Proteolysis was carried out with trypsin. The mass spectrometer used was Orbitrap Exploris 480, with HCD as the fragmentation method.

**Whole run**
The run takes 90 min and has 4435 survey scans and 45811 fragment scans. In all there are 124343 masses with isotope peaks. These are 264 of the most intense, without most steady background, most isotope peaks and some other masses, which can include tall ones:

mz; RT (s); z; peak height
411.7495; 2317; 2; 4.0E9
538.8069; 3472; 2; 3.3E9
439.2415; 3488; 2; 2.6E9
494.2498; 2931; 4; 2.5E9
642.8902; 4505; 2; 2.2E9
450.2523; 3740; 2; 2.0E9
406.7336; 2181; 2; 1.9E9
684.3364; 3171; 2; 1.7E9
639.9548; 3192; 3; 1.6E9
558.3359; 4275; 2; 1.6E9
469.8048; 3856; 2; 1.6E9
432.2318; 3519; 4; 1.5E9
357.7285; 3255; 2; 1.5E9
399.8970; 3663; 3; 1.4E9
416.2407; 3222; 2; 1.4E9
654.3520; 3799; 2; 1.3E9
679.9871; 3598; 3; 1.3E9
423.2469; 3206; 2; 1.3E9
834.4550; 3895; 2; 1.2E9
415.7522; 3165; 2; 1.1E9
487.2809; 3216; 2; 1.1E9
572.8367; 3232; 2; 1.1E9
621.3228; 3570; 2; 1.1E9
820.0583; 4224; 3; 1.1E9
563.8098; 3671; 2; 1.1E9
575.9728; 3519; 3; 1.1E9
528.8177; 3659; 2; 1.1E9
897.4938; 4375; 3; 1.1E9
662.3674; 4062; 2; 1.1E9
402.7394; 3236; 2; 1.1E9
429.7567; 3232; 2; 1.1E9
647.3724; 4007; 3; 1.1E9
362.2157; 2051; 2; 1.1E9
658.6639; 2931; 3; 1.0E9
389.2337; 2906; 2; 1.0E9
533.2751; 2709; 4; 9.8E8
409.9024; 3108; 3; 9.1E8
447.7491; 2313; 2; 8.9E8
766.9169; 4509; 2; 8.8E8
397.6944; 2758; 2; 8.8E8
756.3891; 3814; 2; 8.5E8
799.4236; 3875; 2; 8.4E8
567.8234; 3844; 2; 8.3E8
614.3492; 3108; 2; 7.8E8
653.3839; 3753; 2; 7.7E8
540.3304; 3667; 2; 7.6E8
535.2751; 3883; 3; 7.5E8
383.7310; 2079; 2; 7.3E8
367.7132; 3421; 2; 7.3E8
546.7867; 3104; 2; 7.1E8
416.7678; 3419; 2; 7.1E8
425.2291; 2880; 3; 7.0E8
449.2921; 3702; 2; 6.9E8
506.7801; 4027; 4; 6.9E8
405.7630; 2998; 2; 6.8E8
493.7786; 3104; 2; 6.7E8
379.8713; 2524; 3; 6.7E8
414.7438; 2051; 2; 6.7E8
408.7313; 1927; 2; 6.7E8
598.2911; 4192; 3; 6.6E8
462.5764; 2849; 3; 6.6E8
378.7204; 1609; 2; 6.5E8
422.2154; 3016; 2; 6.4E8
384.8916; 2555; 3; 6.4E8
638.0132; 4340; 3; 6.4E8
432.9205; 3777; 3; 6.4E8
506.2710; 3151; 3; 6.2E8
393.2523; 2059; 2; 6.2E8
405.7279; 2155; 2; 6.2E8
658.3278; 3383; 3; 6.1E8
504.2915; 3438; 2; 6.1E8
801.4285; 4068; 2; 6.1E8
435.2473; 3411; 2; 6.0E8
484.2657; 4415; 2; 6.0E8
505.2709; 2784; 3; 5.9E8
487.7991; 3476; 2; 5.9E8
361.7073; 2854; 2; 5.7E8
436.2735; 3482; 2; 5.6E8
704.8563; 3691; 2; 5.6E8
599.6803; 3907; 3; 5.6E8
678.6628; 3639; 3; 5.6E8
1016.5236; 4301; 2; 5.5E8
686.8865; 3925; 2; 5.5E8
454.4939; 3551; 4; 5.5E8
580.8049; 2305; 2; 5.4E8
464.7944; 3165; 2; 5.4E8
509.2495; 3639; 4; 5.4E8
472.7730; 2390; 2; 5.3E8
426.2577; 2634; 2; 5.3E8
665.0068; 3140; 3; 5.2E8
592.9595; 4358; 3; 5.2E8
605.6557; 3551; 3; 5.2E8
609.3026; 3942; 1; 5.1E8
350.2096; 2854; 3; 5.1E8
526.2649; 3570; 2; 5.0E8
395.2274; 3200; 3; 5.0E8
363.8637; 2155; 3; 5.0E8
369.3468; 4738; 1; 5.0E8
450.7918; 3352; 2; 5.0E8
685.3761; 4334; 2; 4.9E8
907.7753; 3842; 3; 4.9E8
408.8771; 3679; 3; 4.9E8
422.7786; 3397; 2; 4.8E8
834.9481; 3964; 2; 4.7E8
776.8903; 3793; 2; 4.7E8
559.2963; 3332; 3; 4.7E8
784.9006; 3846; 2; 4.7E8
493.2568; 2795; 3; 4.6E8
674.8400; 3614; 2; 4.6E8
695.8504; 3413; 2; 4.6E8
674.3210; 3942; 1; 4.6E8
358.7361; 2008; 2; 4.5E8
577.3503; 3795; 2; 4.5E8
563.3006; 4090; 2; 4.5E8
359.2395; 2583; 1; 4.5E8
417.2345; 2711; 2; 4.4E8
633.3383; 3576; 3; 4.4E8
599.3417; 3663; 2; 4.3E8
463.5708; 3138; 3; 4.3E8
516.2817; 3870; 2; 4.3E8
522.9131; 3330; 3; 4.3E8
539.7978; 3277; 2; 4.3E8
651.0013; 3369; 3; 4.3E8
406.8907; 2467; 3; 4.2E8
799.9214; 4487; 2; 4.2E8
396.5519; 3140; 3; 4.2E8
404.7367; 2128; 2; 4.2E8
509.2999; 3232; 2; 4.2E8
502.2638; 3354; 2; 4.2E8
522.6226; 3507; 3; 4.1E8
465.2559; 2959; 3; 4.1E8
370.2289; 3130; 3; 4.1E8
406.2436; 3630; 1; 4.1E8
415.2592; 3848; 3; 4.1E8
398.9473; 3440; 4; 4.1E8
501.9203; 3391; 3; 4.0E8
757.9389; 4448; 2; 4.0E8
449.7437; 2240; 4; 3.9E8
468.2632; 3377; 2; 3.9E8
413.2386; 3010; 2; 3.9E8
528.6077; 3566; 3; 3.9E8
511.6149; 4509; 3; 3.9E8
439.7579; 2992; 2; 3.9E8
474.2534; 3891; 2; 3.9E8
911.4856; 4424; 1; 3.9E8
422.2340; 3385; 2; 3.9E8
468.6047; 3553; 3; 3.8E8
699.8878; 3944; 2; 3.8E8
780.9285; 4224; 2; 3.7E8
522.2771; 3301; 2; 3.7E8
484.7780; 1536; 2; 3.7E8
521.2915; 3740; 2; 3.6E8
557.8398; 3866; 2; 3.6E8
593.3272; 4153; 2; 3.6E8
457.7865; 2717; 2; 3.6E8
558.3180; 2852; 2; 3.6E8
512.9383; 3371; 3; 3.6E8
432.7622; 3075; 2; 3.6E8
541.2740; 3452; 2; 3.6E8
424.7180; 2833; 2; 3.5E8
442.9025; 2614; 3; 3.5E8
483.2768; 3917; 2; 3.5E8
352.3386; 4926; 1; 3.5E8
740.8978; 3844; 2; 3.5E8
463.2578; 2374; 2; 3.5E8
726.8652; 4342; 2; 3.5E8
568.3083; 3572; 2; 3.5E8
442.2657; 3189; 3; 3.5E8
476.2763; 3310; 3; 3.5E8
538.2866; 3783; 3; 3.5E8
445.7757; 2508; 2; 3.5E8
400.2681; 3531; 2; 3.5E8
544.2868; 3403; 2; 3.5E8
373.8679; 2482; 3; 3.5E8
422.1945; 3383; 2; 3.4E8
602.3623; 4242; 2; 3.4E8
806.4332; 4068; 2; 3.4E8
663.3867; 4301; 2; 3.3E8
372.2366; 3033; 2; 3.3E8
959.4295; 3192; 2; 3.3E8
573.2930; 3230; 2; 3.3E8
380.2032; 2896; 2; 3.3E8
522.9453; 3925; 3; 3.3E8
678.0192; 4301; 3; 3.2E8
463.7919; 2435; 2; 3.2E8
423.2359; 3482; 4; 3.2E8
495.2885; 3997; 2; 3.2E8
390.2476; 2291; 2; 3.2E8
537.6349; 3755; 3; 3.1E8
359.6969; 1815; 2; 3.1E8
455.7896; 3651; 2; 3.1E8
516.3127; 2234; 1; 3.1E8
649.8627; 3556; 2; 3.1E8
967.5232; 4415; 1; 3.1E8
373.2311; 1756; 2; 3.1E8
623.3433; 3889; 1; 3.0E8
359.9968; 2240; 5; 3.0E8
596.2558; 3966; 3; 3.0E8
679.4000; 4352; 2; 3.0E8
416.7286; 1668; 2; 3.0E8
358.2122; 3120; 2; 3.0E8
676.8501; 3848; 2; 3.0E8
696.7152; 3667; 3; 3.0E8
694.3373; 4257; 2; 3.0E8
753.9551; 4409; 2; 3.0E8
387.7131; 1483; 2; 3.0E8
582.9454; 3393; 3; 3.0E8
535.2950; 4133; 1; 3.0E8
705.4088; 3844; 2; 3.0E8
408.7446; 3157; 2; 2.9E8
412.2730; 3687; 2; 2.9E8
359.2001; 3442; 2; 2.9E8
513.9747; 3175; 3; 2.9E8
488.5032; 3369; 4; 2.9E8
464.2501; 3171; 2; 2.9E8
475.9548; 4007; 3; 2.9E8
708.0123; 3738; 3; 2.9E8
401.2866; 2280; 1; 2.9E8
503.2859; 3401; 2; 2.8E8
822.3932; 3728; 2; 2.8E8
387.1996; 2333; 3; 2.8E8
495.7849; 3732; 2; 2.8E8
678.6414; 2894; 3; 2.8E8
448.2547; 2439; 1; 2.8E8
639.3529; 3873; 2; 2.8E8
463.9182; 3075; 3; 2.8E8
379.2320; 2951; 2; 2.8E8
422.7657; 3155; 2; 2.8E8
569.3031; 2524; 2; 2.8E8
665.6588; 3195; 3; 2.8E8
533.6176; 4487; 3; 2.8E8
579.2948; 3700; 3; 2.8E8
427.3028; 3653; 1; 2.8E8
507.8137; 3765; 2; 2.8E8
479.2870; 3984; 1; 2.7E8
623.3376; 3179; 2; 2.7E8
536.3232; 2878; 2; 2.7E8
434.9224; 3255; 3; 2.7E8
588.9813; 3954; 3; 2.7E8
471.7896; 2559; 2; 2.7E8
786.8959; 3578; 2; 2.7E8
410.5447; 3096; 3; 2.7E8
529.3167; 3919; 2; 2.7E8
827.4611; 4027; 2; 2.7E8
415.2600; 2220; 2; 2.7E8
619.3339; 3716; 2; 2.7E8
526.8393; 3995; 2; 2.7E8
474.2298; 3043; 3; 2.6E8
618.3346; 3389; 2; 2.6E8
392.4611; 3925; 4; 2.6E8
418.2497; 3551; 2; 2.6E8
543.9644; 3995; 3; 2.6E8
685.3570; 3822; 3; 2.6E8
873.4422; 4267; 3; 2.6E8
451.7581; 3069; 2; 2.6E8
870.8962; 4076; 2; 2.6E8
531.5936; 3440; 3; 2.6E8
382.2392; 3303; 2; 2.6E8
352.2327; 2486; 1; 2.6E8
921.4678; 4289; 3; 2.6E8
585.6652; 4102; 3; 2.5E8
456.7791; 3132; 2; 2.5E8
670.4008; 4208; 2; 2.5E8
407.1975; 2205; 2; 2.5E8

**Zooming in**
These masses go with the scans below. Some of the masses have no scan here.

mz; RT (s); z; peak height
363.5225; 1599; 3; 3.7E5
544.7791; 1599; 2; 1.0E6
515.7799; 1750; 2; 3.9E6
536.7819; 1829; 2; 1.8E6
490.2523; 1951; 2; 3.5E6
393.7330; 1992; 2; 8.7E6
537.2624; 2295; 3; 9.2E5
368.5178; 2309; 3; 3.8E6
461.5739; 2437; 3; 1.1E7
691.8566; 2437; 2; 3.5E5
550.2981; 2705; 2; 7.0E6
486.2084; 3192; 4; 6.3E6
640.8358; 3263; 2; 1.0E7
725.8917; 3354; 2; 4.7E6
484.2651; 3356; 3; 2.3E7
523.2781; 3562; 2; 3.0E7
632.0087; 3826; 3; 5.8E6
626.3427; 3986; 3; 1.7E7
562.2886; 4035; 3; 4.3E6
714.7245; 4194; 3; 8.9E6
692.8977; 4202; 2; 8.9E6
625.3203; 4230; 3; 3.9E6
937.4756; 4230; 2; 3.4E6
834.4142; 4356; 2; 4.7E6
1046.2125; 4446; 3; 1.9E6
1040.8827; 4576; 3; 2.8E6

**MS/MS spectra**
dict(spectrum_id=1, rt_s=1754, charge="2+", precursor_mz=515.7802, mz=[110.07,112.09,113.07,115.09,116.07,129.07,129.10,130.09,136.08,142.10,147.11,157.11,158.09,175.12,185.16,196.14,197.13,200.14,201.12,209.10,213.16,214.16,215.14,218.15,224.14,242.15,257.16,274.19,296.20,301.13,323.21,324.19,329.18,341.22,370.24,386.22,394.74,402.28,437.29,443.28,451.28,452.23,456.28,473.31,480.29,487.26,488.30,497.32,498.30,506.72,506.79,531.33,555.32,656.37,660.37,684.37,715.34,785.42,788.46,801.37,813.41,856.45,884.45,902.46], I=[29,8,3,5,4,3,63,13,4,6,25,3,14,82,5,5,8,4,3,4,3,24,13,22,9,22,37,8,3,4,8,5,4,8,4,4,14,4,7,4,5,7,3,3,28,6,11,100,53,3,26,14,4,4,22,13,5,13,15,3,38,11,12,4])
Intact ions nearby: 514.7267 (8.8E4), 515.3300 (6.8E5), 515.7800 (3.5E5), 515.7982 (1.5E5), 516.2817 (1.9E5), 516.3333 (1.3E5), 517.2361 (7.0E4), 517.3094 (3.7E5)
Peak assignments:
mz,ion
147.11,y1 +K
218.15,y2 +A
213.16,b2 +VL
555.32,b5 +RGE
684.37,b6 +E
813.41,b7 +E
884.45,b8 +A
129.10,y1-H2O
130.09,y1-NH3
200.14,y2-H2O
201.12,y2-NH3
329.18,y3-H2O
801.37,y7-NH3
185.16,a2
656.37,a6
785.42,a7
856.45,a8
112.09,imm(R-NH3)
Candidate: VLRGEEEAK (0.85)

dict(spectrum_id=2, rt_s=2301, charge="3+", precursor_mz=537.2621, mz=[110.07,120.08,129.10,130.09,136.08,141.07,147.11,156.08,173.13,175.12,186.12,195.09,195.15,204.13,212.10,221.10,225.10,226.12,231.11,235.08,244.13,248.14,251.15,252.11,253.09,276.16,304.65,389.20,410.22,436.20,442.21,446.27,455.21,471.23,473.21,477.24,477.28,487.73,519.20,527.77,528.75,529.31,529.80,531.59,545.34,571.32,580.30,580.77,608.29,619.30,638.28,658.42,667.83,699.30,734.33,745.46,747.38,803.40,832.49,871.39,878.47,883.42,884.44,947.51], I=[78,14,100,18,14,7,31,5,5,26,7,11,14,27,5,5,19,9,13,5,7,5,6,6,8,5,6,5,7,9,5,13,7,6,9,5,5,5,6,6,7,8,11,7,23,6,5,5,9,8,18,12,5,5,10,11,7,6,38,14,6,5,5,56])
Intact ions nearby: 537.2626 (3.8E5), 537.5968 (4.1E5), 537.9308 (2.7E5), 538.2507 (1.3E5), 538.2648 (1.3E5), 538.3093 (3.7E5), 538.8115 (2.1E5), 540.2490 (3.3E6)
Peak assignments:
mz,ion
147.11,y1 +K
204.13,y2 +G
619.30,y6
734.33,y7 +D
871.39,y8 +H
436.20,y8++
667.83,y12++
129.10,y1-H2O
130.09,y1-NH3
186.12,y2-H2O
471.23,b4-H2O
608.29,b5-H2O
304.65,b5-H2O++
487.73,b8-NH3++
248.14,a2
531.59,parent-NH3+++
110.07,imm(H)
120.08,imm(F)
Candidate: QFVNHIHDATQDGK (0.90)

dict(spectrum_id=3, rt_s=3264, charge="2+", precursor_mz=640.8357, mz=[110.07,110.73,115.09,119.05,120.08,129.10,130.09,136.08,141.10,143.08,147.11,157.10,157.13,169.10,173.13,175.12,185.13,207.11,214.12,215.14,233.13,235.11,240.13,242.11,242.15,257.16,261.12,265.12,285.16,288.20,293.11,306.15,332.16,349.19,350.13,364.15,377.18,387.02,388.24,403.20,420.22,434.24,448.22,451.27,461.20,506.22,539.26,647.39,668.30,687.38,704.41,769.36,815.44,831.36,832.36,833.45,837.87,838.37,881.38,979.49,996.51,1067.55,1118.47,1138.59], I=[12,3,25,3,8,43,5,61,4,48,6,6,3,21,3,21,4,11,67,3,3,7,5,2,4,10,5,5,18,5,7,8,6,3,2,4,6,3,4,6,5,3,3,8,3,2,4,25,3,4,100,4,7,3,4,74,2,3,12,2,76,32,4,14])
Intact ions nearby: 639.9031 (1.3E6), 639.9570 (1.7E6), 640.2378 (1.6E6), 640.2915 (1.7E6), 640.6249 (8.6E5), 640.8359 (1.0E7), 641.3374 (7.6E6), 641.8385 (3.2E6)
Peak assignments:
mz,ion
175.12,y1 +R
288.20,y2 +I
451.27,y3 +Y
647.39,y5 +PV
704.41,y6 +G
833.45,y7 +E
996.51,y8 +Y
1067.55,y9 +A
1138.59,y10 +A
143.08,b2 +AA
214.12,b3 +A
285.16,b4 +A
448.22,b5 +Y
434.24,y3-NH3
687.38,y6-NH3
815.44,y7-H2O
979.49,y8-NH3
115.09,a2
257.16,a4
420.22,a5
207.11,int AY-CO
235.11,int AY
265.12,int YE-CO
293.11,int YE
306.15,int AAY
350.13,int YEG
364.15,int AYE
377.18,int AAAY
136.08,imm(Y)
Candidate: AAAAYEGPVYIR (0.99)

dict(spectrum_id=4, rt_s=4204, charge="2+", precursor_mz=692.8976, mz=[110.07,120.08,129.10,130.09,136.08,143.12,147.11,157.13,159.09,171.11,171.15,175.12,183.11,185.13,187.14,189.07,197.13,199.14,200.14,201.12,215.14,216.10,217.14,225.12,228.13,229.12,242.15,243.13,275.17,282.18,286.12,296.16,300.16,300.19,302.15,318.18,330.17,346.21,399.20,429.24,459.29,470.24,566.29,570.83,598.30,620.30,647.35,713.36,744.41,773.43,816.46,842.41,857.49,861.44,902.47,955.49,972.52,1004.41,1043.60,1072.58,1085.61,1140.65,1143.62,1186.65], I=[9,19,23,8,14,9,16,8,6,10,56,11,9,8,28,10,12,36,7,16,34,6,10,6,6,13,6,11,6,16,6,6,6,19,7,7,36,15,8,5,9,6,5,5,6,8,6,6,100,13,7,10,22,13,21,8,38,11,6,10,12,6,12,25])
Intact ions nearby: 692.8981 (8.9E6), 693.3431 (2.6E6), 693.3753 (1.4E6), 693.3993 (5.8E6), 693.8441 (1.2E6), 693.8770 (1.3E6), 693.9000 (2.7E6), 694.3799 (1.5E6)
Peak assignments:
mz,ion
147.11,y1 +K
275.17,y3 +GA
346.21,y4 +A
459.29,y5 +I
647.35,y7 +GM
744.41,y8 +P
857.49,y9 +L
972.52,y10 +D
1085.61,y11 +L
1186.65,y12 +T
199.14,b2 +VV
300.19,b3 +T
129.10,y1-H2O
130.09,y1-NH3
200.14,y2-H2O
201.12,y2-NH3
955.49,y10-NH3
282.18,b3-H2O
171.15,a2
157.13,int IA-CO
185.13,int IA
187.14,int TL-CO
197.13,int TL-H2O
215.14,int TL
229.12,int LD
242.15,int IAG
286.12,int PGM
330.17,int TLD
399.20,int LPGM
429.24,int VTLD
470.24,int PGMIA
Candidate: VVTLDLPGMIAGAK (0.99)
Likely co-fragmented peptide: MGLEIEFTFNGK, charge 2, m/z 693.34; its peaks: b2 189.07, b3 302.15, y3 318.18, y5 566.29, y6 713.36, y7 842.41

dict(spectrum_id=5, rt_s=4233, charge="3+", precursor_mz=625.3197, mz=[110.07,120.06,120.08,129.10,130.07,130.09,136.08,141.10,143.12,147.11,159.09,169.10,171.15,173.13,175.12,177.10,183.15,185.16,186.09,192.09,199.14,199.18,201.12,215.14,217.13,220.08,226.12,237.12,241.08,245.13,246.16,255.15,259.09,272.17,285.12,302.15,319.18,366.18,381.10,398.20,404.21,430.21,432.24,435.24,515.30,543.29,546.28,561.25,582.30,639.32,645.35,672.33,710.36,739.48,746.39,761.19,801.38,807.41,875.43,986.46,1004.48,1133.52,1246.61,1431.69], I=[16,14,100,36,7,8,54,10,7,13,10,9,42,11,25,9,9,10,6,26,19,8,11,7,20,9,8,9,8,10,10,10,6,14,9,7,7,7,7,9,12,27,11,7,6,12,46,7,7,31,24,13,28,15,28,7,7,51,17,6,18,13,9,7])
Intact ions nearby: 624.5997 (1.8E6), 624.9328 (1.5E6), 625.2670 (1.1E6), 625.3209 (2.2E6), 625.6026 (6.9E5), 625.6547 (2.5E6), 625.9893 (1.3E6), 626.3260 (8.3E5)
Peak assignments:
mz,ion
175.12,y1 +R
246.16,y2 +A
432.24,y3 +W
546.28,y4 +N
645.35,y5 +V
746.39,y6 +T
1004.48,y8 +EE
1133.52,y9 +E
1246.61,y10 +L
1431.69,y12 +GQ
199.14,b2 +VV
986.46,y8-H2O
171.15,a2
302.15,int PFG
430.21,int PFGQ
543.29,int PFGQL
672.33,int PFGQLE
120.08,imm(F)
159.09,imm(W)
Candidate: VVPFGQLEEETVNWAR (0.99)

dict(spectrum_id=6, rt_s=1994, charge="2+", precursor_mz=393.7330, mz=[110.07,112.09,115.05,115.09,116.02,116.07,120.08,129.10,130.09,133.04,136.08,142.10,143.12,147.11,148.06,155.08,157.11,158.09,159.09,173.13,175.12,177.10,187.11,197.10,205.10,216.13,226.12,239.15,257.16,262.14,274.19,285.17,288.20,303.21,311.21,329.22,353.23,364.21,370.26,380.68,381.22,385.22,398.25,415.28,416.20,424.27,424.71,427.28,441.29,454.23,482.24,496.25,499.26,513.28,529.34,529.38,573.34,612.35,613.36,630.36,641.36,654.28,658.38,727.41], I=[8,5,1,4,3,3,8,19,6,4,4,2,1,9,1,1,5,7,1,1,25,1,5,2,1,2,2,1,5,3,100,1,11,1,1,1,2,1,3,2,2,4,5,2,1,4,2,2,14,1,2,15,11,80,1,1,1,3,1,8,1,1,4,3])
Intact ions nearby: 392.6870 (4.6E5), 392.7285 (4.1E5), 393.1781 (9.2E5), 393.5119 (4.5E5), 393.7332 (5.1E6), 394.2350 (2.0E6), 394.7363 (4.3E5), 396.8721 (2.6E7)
Peak assignments:
mz,ion
175.12,y1 +R
274.19,y2 +V
573.34,y5 +AID
630.36,y6 +G
285.17,b3 +RGA
398.25,b4 +I
513.28,b5 +D
612.35,b6 +V
157.11,y1-H2O
158.09,y1-NH3
257.16,y2-NH3
197.10,b2-NH3
381.22,b4-NH3
496.25,b5-NH3
370.26,a4
385.22,parent-NH3++
112.09,imm(R-NH3)
Candidate: RGAIDVR (0.99)

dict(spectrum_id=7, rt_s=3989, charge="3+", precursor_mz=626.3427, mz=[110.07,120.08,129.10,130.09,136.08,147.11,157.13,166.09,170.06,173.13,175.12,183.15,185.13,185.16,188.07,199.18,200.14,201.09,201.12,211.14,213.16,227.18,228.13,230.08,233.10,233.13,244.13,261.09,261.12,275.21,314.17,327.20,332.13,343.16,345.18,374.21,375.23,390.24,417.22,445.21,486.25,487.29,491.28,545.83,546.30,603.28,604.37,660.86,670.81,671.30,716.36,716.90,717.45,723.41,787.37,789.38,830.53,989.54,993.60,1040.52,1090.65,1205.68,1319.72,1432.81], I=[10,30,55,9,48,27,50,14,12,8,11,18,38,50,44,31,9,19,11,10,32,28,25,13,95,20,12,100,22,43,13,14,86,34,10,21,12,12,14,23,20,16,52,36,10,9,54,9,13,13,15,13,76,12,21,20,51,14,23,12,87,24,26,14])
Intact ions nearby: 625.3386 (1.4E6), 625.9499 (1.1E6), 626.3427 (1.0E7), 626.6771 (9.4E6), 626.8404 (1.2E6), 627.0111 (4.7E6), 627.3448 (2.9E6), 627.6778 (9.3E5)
Peak assignments:
mz,ion
147.11,y1 +K
275.21,y2 +K
390.24,y3 +D
491.28,y4 +T
604.37,y5 +I
717.45,y6 +L
830.53,y7 +I
993.60,y8 +Y
1090.65,y9 +P
545.83,y9++
1205.68,y10 +D
1319.72,y11 +N
1432.81,y12 +L
716.90,y12++
261.09,b2 +ME
332.13,b3 +A
445.21,b4 +I
787.37,b7 +LND
129.10,y1-H2O
130.09,y1-NH3
233.10,a2
417.22,a4
157.13,int AI-CO
185.13,int AI
199.18,int IL-CO
200.14,int LN-CO
201.09,int EA
227.18,int IL
228.13,int LN
230.08,int ND
233.13,int PY-CO
244.13,int DK
261.12,int PY
314.17,int EAI
343.16,int LND
345.18,int TDK
374.21,int PYI
487.29,int PYIL
136.08,imm(Y)
Candidate: MEAILNDPYILITDKK (0.99)

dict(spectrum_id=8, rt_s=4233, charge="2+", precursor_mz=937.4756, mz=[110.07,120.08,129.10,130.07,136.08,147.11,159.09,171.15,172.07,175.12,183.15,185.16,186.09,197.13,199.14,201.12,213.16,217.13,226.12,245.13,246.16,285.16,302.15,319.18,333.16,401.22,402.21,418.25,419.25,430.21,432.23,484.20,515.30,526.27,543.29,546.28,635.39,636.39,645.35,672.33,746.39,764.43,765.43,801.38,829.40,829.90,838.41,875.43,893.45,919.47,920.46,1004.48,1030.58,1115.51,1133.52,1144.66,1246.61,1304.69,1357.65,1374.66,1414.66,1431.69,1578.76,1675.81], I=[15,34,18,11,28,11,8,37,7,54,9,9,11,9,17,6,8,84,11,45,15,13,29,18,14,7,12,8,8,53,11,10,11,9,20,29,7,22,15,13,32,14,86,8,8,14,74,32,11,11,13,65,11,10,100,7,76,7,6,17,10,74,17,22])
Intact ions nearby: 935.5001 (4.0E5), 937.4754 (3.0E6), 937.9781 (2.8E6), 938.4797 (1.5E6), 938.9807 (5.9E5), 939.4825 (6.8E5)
Same neutral mass as scan 5, at another charge and at about the same time. Shared peaks include scan 5's y3, y4, y5, y6, y8, y9, y10 and y12.
Peak assignments:
mz,ion
175.12,y1 +R
246.16,y2 +A
432.23,y3 +W
546.28,y4 +N
645.35,y5 +V
746.39,y6 +T
1004.48,y8 +EE
1133.52,y9 +E
1246.61,y10 +L
1374.66,y11 +Q
1431.69,y12 +G
1578.76,y13 +F
1675.81,y14 +P
838.41,y14++
199.14,b2 +VV
1115.51,y9-H2O
1414.66,y12-NH3
829.40,y14-H2O++
829.90,y14-NH3++
171.15,a2
186.09,int GQ
197.13,int VP
201.12,int TV
217.13,int PF-CO
245.13,int PF
302.15,int PFG
333.16,int FGQ
401.22,int VPFG
430.21,int PFGQ
543.29,int PFGQL
672.33,int PFGQLE
120.08,imm(F)
159.09,imm(W)
Candidate: VVPFGQLEEETVNWAR (0.99)

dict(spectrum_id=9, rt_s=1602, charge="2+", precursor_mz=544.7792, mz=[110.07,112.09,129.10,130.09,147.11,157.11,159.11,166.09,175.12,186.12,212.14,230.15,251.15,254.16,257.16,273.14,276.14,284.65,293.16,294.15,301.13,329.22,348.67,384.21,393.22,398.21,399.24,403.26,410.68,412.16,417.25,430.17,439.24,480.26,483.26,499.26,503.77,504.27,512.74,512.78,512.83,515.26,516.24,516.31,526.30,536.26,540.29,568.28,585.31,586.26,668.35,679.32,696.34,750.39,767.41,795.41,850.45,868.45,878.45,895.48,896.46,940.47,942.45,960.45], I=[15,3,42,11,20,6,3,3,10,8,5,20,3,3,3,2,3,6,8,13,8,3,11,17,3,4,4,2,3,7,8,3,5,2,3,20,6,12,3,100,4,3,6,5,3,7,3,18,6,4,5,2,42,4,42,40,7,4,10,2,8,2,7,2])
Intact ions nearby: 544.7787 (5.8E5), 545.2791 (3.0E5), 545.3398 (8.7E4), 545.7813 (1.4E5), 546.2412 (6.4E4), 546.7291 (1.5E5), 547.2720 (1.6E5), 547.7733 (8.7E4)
Peak assignments:
mz,ion
147.11,y1 +K
294.15,y2 +M[Oxidation]
393.22,y3 +V
254.16,b2 +RP
439.24,b4 +AN
568.28,b5 +E
284.65,b5++
696.34,b6 +Q
348.67,b6++
795.41,b7 +V
398.21,b7++
942.45,b8 +M[Oxidation]
129.10,y1-H2O
130.09,y1-NH3
230.15,y2-CH4SO
276.14,y2-H2O
329.22,y3-CH4SO
868.45,y8-CH4SO
679.32,b6-NH3
878.45,b8-CH4SO
540.29,a5
668.35,a6
767.41,a7
512.78,parent-CH4SO++
536.26,parent-NH3++
112.09,imm(R-NH3)
Candidate: RPANEQVM[Oxidation]K (0.99)

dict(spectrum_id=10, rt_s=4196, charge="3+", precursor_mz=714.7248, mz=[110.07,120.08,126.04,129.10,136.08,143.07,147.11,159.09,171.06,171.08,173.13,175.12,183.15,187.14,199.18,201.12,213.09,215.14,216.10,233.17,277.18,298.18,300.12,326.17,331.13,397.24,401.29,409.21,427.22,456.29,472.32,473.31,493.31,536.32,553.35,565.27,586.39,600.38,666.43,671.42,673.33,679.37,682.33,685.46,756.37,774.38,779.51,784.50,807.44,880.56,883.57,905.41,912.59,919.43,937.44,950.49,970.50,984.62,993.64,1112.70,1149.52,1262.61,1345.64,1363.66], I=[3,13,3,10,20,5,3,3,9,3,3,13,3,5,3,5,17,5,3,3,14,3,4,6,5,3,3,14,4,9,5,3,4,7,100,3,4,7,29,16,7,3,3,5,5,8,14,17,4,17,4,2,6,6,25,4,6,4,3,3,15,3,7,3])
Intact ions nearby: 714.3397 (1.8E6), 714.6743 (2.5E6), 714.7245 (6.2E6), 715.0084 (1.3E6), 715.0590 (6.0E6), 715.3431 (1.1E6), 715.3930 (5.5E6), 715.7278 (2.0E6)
Peak assignments:
mz,ion
175.12,y1 +R
456.29,y4 +PIA
553.35,y5 +P
277.18,y5++
666.43,y6 +L
779.51,y7 +L
880.56,y8 +T
993.64,y9 +I
673.33,b6
774.38,b7 +T
937.44,b8 +Y
1149.52,b10 +PD
1262.61,b11 +I
1363.66,b12 +T
682.33,b12++
536.32,y5-NH3
756.37,b7-H2O
919.43,b8-H2O
1345.64,b12-H2O
187.14,int IT-CO
213.09,int PD
215.14,int IT
326.17,int PDI
427.22,int PDIT
136.08,imm(Y)
159.09,imm(W)
Candidate: KWETGATYPDITLLPPIAR (0.99)

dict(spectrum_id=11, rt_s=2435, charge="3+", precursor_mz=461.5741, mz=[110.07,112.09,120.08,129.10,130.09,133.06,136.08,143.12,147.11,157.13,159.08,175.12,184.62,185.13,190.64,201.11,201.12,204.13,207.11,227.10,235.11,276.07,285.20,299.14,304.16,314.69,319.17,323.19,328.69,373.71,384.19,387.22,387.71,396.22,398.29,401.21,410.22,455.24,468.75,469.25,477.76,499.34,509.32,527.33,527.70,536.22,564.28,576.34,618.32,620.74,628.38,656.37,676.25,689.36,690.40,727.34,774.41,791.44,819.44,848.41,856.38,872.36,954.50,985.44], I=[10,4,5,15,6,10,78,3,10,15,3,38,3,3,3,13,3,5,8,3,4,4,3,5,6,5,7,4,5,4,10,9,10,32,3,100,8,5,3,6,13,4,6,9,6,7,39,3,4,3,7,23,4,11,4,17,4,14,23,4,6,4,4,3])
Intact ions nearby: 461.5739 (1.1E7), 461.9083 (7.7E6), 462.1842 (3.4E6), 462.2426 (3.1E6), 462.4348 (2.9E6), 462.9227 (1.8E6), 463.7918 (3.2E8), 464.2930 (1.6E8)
Peak assignments:
mz,ion
175.12,y1 +R
304.16,y2 +E
401.21,y3 +P
201.11,y3++
564.28,y4 +Y
727.34,y5 +Y
856.38,y6 +E
985.44,y7 +E
285.20,b2 +RK
398.29,b3 +L
527.33,b4 +E
656.37,b5 +E
328.69,b5++
819.44,b6 +Y
410.22,b6++
384.19,y3-NH3
190.64,b3-H2O++
509.32,b4-H2O
499.34,a4
628.38,a5
791.44,a6
227.10,int PE
112.09,imm(R-NH3)
136.08,imm(Y)
Candidate: RKLEEYYPER (0.99)

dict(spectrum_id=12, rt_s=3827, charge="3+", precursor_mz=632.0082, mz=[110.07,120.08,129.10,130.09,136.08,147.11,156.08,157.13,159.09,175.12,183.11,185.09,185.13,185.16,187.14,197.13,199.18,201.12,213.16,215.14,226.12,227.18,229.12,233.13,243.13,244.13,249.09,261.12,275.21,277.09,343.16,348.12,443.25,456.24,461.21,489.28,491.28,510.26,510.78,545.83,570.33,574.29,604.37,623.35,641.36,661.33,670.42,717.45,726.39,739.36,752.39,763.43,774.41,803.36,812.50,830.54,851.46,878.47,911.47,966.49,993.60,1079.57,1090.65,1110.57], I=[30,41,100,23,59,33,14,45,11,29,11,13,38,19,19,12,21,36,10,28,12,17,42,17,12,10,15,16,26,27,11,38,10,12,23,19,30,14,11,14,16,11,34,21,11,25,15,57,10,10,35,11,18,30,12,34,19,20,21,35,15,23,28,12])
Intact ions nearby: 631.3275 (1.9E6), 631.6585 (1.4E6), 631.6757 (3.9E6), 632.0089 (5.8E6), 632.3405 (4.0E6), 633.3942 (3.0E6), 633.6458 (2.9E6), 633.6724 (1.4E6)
Peak assignments:
mz,ion
147.11,y1 +K
275.21,y2 +K
491.28,y4 +TD
604.37,y5 +I
717.45,y6 +L
830.54,y7 +I
993.60,y8 +Y
1090.65,y9 +P
545.83,y9++
277.09,b2 +M[Oxidation]E
348.12,b3 +A
461.21,b4 +I
574.29,b5 +L
803.36,b7 +ND
129.10,y1-H2O
130.09,y1-NH3
739.36,b7-CH4SO
249.09,a2
343.16,int LND
443.25,int LITD
136.08,imm(Y)
Candidate: M[Oxidation]EAILNDPYILITDKK selected as M+1 (0.99)

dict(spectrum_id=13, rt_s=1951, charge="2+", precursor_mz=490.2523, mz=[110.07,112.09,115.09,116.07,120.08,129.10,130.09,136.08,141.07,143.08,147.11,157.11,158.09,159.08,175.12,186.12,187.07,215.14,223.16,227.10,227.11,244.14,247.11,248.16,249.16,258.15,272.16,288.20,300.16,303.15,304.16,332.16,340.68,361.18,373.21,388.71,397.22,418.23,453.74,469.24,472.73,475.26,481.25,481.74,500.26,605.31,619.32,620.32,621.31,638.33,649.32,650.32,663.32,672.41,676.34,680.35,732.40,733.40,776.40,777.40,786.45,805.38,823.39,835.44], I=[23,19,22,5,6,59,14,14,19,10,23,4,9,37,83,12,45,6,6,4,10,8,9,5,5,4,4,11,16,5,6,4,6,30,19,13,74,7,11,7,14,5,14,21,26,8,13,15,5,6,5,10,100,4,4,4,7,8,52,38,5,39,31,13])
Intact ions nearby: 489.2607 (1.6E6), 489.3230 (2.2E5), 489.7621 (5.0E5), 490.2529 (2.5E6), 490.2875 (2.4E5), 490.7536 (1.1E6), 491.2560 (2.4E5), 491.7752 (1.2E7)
Peak assignments:
mz,ion
175.12,y1 +R
304.16,y2 +E
361.18,y3 +G
680.35,y5 +YR
340.68,y5++
397.22,y6++ +I
187.07,b2 +GE
300.16,b3 +I
619.32,b5 +YR
676.34,b6 +G
805.38,b7 +E
157.11,y1-H2O
158.09,y1-NH3
500.26,y4-NH3
663.32,y5-NH3
332.16,y5-NH3++
776.40,y6-NH3
388.71,y6-NH3++
159.08,a2
272.16,a3
481.25,parent-H2O++
481.74,parent-NH3++
112.09,imm(R-NH3)
136.08,imm(Y)
Candidate: GEIYRGER (0.90)

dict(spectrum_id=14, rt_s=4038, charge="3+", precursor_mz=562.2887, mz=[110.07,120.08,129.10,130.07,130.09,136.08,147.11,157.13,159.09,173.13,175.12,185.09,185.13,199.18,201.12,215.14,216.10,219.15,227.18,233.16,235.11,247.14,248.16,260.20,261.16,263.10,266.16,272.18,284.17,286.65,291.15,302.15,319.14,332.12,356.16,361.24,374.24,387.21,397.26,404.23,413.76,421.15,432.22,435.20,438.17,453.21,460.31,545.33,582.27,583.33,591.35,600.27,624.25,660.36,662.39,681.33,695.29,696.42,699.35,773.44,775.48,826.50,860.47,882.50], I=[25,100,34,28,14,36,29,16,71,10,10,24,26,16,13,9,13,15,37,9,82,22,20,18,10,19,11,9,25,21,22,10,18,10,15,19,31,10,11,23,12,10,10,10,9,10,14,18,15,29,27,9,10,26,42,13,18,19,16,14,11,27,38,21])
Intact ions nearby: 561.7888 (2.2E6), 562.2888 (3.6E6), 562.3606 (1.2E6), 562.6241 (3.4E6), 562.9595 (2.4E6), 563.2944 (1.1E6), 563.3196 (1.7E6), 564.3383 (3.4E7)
Peak assignments:
mz,ion
147.11,y1 +K
248.16,y2 +T
361.24,y3 +L
460.31,y4 +V
591.35,y5 +M
662.39,y6 +A
775.48,y7 +L
438.17,b4
624.25,b5 +W
695.29,b6 +A
129.10,y1-H2O
130.09,y1-NH3
421.15,b4-NH3
302.15,int AMV
110.07,imm(H)
159.09,imm(W)
Candidate: QHGDWATNLAMVLTK (0.99)

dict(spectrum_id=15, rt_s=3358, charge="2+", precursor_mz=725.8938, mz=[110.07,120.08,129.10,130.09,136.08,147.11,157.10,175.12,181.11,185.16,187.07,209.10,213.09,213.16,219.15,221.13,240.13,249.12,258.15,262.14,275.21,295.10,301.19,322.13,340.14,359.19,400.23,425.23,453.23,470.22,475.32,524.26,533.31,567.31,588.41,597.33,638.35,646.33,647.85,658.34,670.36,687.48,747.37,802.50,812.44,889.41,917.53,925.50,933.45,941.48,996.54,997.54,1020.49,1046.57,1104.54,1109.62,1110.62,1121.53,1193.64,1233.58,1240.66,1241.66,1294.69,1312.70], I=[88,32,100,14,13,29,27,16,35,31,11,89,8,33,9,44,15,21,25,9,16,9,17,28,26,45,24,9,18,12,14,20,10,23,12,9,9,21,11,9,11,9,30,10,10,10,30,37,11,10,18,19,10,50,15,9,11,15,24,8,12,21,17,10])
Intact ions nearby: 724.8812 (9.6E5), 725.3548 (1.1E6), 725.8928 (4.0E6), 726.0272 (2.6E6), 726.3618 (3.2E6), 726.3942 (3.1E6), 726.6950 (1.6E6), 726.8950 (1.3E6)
Peak assignments:
mz,ion
147.11,y1 +K
275.21,y2 +K
475.32,y4 +TV
588.41,y5 +L
687.48,y6 +V
802.50,y7 +D
917.53,y8 +D
1046.57,y9 +E
1193.64,y10 +F
597.33,y10++
1294.69,y11 +T
647.85,y11++
157.10,b2 +GV
258.15,b3 +T
130.09,y1-NH3
240.13,b3-H2O
129.10,a2
120.08,imm(F)
Candidate: GVTFEDDVLTVKK (0.99)

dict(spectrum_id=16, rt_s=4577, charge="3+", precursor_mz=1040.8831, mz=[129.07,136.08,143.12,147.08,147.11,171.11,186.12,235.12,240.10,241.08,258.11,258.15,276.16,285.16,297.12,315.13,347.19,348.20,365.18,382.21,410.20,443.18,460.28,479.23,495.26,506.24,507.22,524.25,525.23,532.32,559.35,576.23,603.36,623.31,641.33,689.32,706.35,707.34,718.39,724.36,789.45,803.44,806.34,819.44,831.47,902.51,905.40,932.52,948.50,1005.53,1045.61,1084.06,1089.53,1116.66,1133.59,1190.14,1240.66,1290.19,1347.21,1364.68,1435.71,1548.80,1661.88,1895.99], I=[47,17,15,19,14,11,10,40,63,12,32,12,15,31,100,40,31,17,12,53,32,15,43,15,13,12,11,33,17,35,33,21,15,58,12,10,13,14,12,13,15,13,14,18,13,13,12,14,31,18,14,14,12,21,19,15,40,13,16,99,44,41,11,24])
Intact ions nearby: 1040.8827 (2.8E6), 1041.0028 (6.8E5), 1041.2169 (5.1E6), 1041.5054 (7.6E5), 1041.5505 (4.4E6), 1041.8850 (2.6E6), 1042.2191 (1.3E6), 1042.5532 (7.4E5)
Peak assignments:
mz,ion
147.11,y1 +K
276.16,y2 +E
347.19,y3 +A
460.28,y4 +L
559.35,y5 +V
789.45,y7 +MV
1005.53,y9 +TD
1364.68,y12 +PFD
1435.71,y13 +A
1548.80,y14 +L
1661.88,y15 +I
1895.99,y17 +PH
948.50,y17++
1084.06,y20++ +EAA
1133.59,y21++ +V
1190.14,y22++ +L
1240.66,y23++ +T
1290.19,y24++ +V
1347.21,y25++ +N
258.11,b2 +EQ
315.13,b3 +G
641.33,b6 +LNV
258.15,y2-H2O
240.10,b2-H2O
241.08,b2-NH3
297.12,b3-H2O
410.20,b4-H2O
524.25,b5-H2O
525.23,b5-NH3
623.31,b6-H2O
724.36,b7-H2O
143.12,int GL-CO
171.11,int GL
235.12,int PH
285.16,int GLN
348.20,int PHI
532.32,int PHILA
576.23,int PFDTD
Candidate: EQGLNVTLVEAAPHILAPFDTDMVVLAEK (0.99)

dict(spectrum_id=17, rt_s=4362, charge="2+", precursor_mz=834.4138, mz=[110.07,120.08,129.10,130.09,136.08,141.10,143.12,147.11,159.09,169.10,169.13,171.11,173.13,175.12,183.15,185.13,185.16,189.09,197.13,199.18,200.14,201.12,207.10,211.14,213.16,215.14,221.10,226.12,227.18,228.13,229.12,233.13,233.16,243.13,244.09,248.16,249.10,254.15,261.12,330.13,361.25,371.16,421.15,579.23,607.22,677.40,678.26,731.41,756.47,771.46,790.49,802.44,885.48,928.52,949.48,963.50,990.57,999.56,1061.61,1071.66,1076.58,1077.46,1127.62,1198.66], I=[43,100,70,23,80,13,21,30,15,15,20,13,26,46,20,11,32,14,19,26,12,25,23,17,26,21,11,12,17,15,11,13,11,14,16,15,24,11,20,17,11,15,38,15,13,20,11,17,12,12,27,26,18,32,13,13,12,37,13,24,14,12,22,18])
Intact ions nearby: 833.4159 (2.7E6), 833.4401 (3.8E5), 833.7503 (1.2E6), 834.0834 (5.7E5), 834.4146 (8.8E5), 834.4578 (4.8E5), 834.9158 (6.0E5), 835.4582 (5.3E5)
Relative to scan 14, the neutral mass is about 17.03 Da lighter. The peaks in common include scan 14's y1, y2 and y3. Shifted by that mass: scan 14's b4 to 421.15, b5 to 607.22, b6 to 678.26.
Peak assignments:
mz,ion
147.11,y1 +K
248.16,y2 +T
361.25,y3 +L
990.57,y9
1061.61,y10 +A
249.10,b2 +[Gln->pyro-Glu]-QH
421.15,b4 +GD
607.22,b5 +W
678.26,b6 +A
129.10,y1-H2O
130.09,y1-NH3
221.10,a2
579.23,a5
110.07,imm(H)
159.09,imm(W)
Candidate: [Gln->pyro-Glu]-QHGDWATNLAMVLTK (0.99)

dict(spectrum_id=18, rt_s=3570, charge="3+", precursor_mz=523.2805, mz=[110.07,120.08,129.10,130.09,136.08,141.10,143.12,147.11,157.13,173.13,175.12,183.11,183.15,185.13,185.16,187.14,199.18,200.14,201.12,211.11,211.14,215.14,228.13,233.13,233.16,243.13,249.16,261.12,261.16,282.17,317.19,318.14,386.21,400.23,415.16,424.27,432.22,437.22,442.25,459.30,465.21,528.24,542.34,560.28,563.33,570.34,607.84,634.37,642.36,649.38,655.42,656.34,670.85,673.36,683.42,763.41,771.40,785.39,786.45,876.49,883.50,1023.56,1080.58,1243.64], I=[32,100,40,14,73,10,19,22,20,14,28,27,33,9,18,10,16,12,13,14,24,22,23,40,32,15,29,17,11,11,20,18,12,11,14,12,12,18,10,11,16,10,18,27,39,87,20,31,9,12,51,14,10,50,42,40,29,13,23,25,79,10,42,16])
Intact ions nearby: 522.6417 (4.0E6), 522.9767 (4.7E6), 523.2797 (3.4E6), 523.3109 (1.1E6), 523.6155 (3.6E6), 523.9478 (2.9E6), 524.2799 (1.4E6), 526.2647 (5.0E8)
Peak assignments:
mz,ion
147.11,y1 +K
563.33,y4 +PYR
282.17,y4++
634.37,y5 +A
763.41,y6 +E
876.49,y7 +I
1023.56,y8 +F
1080.58,y9 +G
1243.64,y10 +Y
670.85,y11++ +P
228.13,b2 +IN
129.10,y1-H2O
130.09,y1-NH3
211.11,b2-NH3
528.24,b5-NH3
200.14,a2
318.14,int PYG
465.21,int PYGF
120.08,imm(F)
136.08,imm(Y)
Candidate: INPYGFIEAPYRK (0.99)

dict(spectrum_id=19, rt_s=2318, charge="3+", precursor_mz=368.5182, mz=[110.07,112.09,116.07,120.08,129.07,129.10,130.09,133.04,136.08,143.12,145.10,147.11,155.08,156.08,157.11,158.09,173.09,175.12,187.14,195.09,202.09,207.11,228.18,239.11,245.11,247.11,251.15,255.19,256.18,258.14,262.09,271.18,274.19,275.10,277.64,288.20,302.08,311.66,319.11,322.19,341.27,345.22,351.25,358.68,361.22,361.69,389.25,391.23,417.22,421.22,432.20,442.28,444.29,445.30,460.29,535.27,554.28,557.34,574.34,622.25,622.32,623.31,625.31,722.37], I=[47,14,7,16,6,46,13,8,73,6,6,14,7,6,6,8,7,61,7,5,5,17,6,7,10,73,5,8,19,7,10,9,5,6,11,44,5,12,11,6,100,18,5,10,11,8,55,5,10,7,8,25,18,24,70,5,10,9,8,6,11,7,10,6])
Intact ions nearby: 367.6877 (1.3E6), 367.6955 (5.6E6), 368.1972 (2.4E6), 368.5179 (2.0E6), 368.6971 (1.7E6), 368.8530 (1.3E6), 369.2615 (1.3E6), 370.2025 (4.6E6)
Peak assignments:
mz,ion
175.12,y1 +R
417.22,y4 +GNA
554.28,y5 +H
277.64,y5++
625.31,y6 +A
722.37,y7 +P
361.69,y7++
157.11,y1-H2O
158.09,y1-NH3
207.11,a2
110.07,imm(H)
112.09,imm(R-NH3)
120.08,imm(F)
136.08,imm(Y)
Candidate: AYFPAHGNAR (0.65)

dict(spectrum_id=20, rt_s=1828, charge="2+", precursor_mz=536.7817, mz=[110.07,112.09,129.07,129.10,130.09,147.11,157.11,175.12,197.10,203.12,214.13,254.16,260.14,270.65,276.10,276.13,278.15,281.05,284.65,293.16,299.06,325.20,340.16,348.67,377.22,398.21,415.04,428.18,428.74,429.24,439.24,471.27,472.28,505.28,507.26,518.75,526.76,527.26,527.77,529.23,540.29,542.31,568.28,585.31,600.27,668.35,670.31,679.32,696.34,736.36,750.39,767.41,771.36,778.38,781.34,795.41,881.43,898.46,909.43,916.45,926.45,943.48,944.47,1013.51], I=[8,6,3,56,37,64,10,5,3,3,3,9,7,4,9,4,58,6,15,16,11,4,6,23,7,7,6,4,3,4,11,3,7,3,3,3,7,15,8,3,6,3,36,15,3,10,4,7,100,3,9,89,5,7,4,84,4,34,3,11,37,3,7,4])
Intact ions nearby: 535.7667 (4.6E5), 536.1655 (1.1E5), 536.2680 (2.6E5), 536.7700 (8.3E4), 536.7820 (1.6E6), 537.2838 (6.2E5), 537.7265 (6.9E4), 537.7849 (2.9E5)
Compared with scan 9, the neutral mass is about 15.99 Da lighter. The peaks in common include scan 9's b4, b5, b5++, b6, b6++, b7, b7++ and y1. Moved by the same mass: scan 9's b8 to 926.45, y2 to 278.15, y3 to 377.22.
Peak assignments:
mz,ion
147.11,y1 +K
278.15,y2 +M
377.22,y3 +V
505.28,y4 +Q
916.45,y8
254.16,b2 +RP
325.20,b3 +A
439.24,b4 +N
568.28,b5 +E
284.65,b5++
696.34,b6 +Q
348.67,b6++
795.41,b7 +V
398.21,b7++
926.45,b8 +M
129.10,y1-H2O
130.09,y1-NH3
260.14,y2-H2O
276.13,b5-NH3++
679.32,b6-NH3
340.16,b6-NH3++
778.38,b7-NH3
909.43,b8-NH3
540.29,a5
668.35,a6
767.41,a7
898.46,a8
527.77,parent-H2O++
112.09,imm(R-NH3)
Candidate: RPANEQVMK (0.99)

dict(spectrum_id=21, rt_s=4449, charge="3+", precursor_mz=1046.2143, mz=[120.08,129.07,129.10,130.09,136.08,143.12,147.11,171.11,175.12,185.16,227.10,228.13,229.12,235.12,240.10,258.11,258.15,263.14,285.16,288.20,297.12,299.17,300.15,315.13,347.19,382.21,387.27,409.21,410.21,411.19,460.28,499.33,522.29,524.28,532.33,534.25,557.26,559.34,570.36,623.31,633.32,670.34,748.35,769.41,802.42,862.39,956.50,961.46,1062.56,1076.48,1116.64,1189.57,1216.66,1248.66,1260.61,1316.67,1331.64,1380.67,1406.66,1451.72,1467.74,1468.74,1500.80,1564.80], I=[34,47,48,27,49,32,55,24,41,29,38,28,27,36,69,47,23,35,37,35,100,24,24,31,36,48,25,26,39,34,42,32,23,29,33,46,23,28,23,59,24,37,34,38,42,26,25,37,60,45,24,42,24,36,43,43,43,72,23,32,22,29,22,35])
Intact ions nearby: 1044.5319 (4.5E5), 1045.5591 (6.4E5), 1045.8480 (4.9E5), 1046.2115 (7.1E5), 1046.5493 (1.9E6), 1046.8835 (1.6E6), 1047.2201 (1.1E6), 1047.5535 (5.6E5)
Against scan 16, the neutral mass is about 15.99 Da heavier. Shared peaks include scan 16's b2, b3, y1, y3, y4 and y5. Shifted by that mass, divided by the ion's charge: that scan's y12 to 1380.67, y13 to 1451.72, y14 to 1564.80, y17++ to 956.50, y23++ to 1248.66.
Peak assignments:
mz,ion
147.11,y1 +K
347.19,y3 +AE
460.28,y4 +L
559.34,y5 +V
1380.67,y12
1451.72,y13 +A
1564.80,y14 +L
956.50,y17++ +PHI
1248.66,y23++
258.11,b2 +EQ
315.13,b3 +G
129.10,y1-H2O
130.09,y1-NH3
258.15,y2-H2O
1316.67,y12-CH4SO
1500.80,y14-CH4SO
1216.66,y23-CH4SO++
240.10,b2-H2O
297.12,b3-H2O
410.21,b4-H2O
411.19,b4-NH3
623.31,b6-H2O
285.16,int GLN
299.17,int QGL
300.15,int VEA
532.33,int PHILA
120.08,imm(F)
Candidate: EQGLNVTLVEAAPHILAPFDTDM[Oxidation]VVLAEK (0.90)
Likely co-fragmented peptide: VIDYNQEVLDSPELLNDDPYGEGWLIK, charge 3, m/z 1045.51; its peaks: b7 862.39, b8 961.46, y9 1062.56, b10 1189.57, y12 1406.66

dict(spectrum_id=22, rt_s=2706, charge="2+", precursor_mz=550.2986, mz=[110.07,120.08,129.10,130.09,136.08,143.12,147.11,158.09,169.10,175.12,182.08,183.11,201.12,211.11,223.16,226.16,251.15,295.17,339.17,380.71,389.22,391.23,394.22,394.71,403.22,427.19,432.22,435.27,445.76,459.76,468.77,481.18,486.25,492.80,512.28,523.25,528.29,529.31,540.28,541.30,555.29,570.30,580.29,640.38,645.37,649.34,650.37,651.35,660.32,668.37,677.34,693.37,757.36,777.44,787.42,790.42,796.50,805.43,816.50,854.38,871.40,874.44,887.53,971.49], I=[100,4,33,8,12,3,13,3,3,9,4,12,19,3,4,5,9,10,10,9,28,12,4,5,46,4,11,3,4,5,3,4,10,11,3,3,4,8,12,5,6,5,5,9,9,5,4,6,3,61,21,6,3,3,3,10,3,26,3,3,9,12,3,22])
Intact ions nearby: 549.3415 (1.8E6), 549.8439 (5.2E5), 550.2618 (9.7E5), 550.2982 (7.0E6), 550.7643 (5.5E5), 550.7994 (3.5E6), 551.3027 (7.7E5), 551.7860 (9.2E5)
Peak assignments:
mz,ion
182.08,y1 +Y
295.17,y2 +I
432.22,y3 +H
874.44,y8
971.49,y9 +P
486.25,y9++
226.16,b2 +KP
555.29,b6
668.37,b7 +I
805.43,b8 +H
403.22,b8++
459.76,b9++ +I
651.35,b7-NH3
787.42,b8-H2O
394.22,b8-H2O++
394.71,b8-NH3++
640.38,a7
777.44,a8
541.30,parent-H2O++
223.16,int IH-CO
251.15,int IH
427.19,int PGGTN
540.28,int PGGTNI
110.07,imm(H)
136.08,imm(Y)
Candidate: KPGGTNIHIY (0.99)

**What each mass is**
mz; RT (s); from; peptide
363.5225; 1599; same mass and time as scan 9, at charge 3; RPANEQVM[Oxidation]K
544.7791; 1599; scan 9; RPANEQVM[Oxidation]K
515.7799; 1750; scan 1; VLRGEEEAK
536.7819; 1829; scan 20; RPANEQVMK
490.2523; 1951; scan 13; GEIYRGER
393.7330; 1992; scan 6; RGAIDVR
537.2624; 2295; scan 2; QFVNHIHDATQDGK
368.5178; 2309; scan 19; AYFPAHGNAR (uncertain)
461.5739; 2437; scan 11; RKLEEYYPER
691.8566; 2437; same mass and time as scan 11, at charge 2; RKLEEYYPER
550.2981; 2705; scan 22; KPGGTNIHIY
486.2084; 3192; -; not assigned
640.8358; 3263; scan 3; AAAAYEGPVYIR
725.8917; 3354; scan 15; GVTFEDDVLTVKK
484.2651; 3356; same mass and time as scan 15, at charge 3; GVTFEDDVLTVKK
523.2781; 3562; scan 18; INPYGFIEAPYRK
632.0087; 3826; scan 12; M[Oxidation]EAILNDPYILITDKK selected as M+1
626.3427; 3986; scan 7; MEAILNDPYILITDKK
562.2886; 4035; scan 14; QHGDWATNLAMVLTK
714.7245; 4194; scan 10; KWETGATYPDITLLPPIAR
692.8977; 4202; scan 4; VVTLDLPGMIAGAK
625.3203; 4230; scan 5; VVPFGQLEEETVNWAR
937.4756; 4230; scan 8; VVPFGQLEEETVNWAR
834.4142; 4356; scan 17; [Gln->pyro-Glu]-QHGDWATNLAMVLTK
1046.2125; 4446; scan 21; EQGLNVTLVEAAPHILAPFDTDM[Oxidation]VVLAEK
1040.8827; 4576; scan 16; EQGLNVTLVEAAPHILAPFDTDMVVLAEK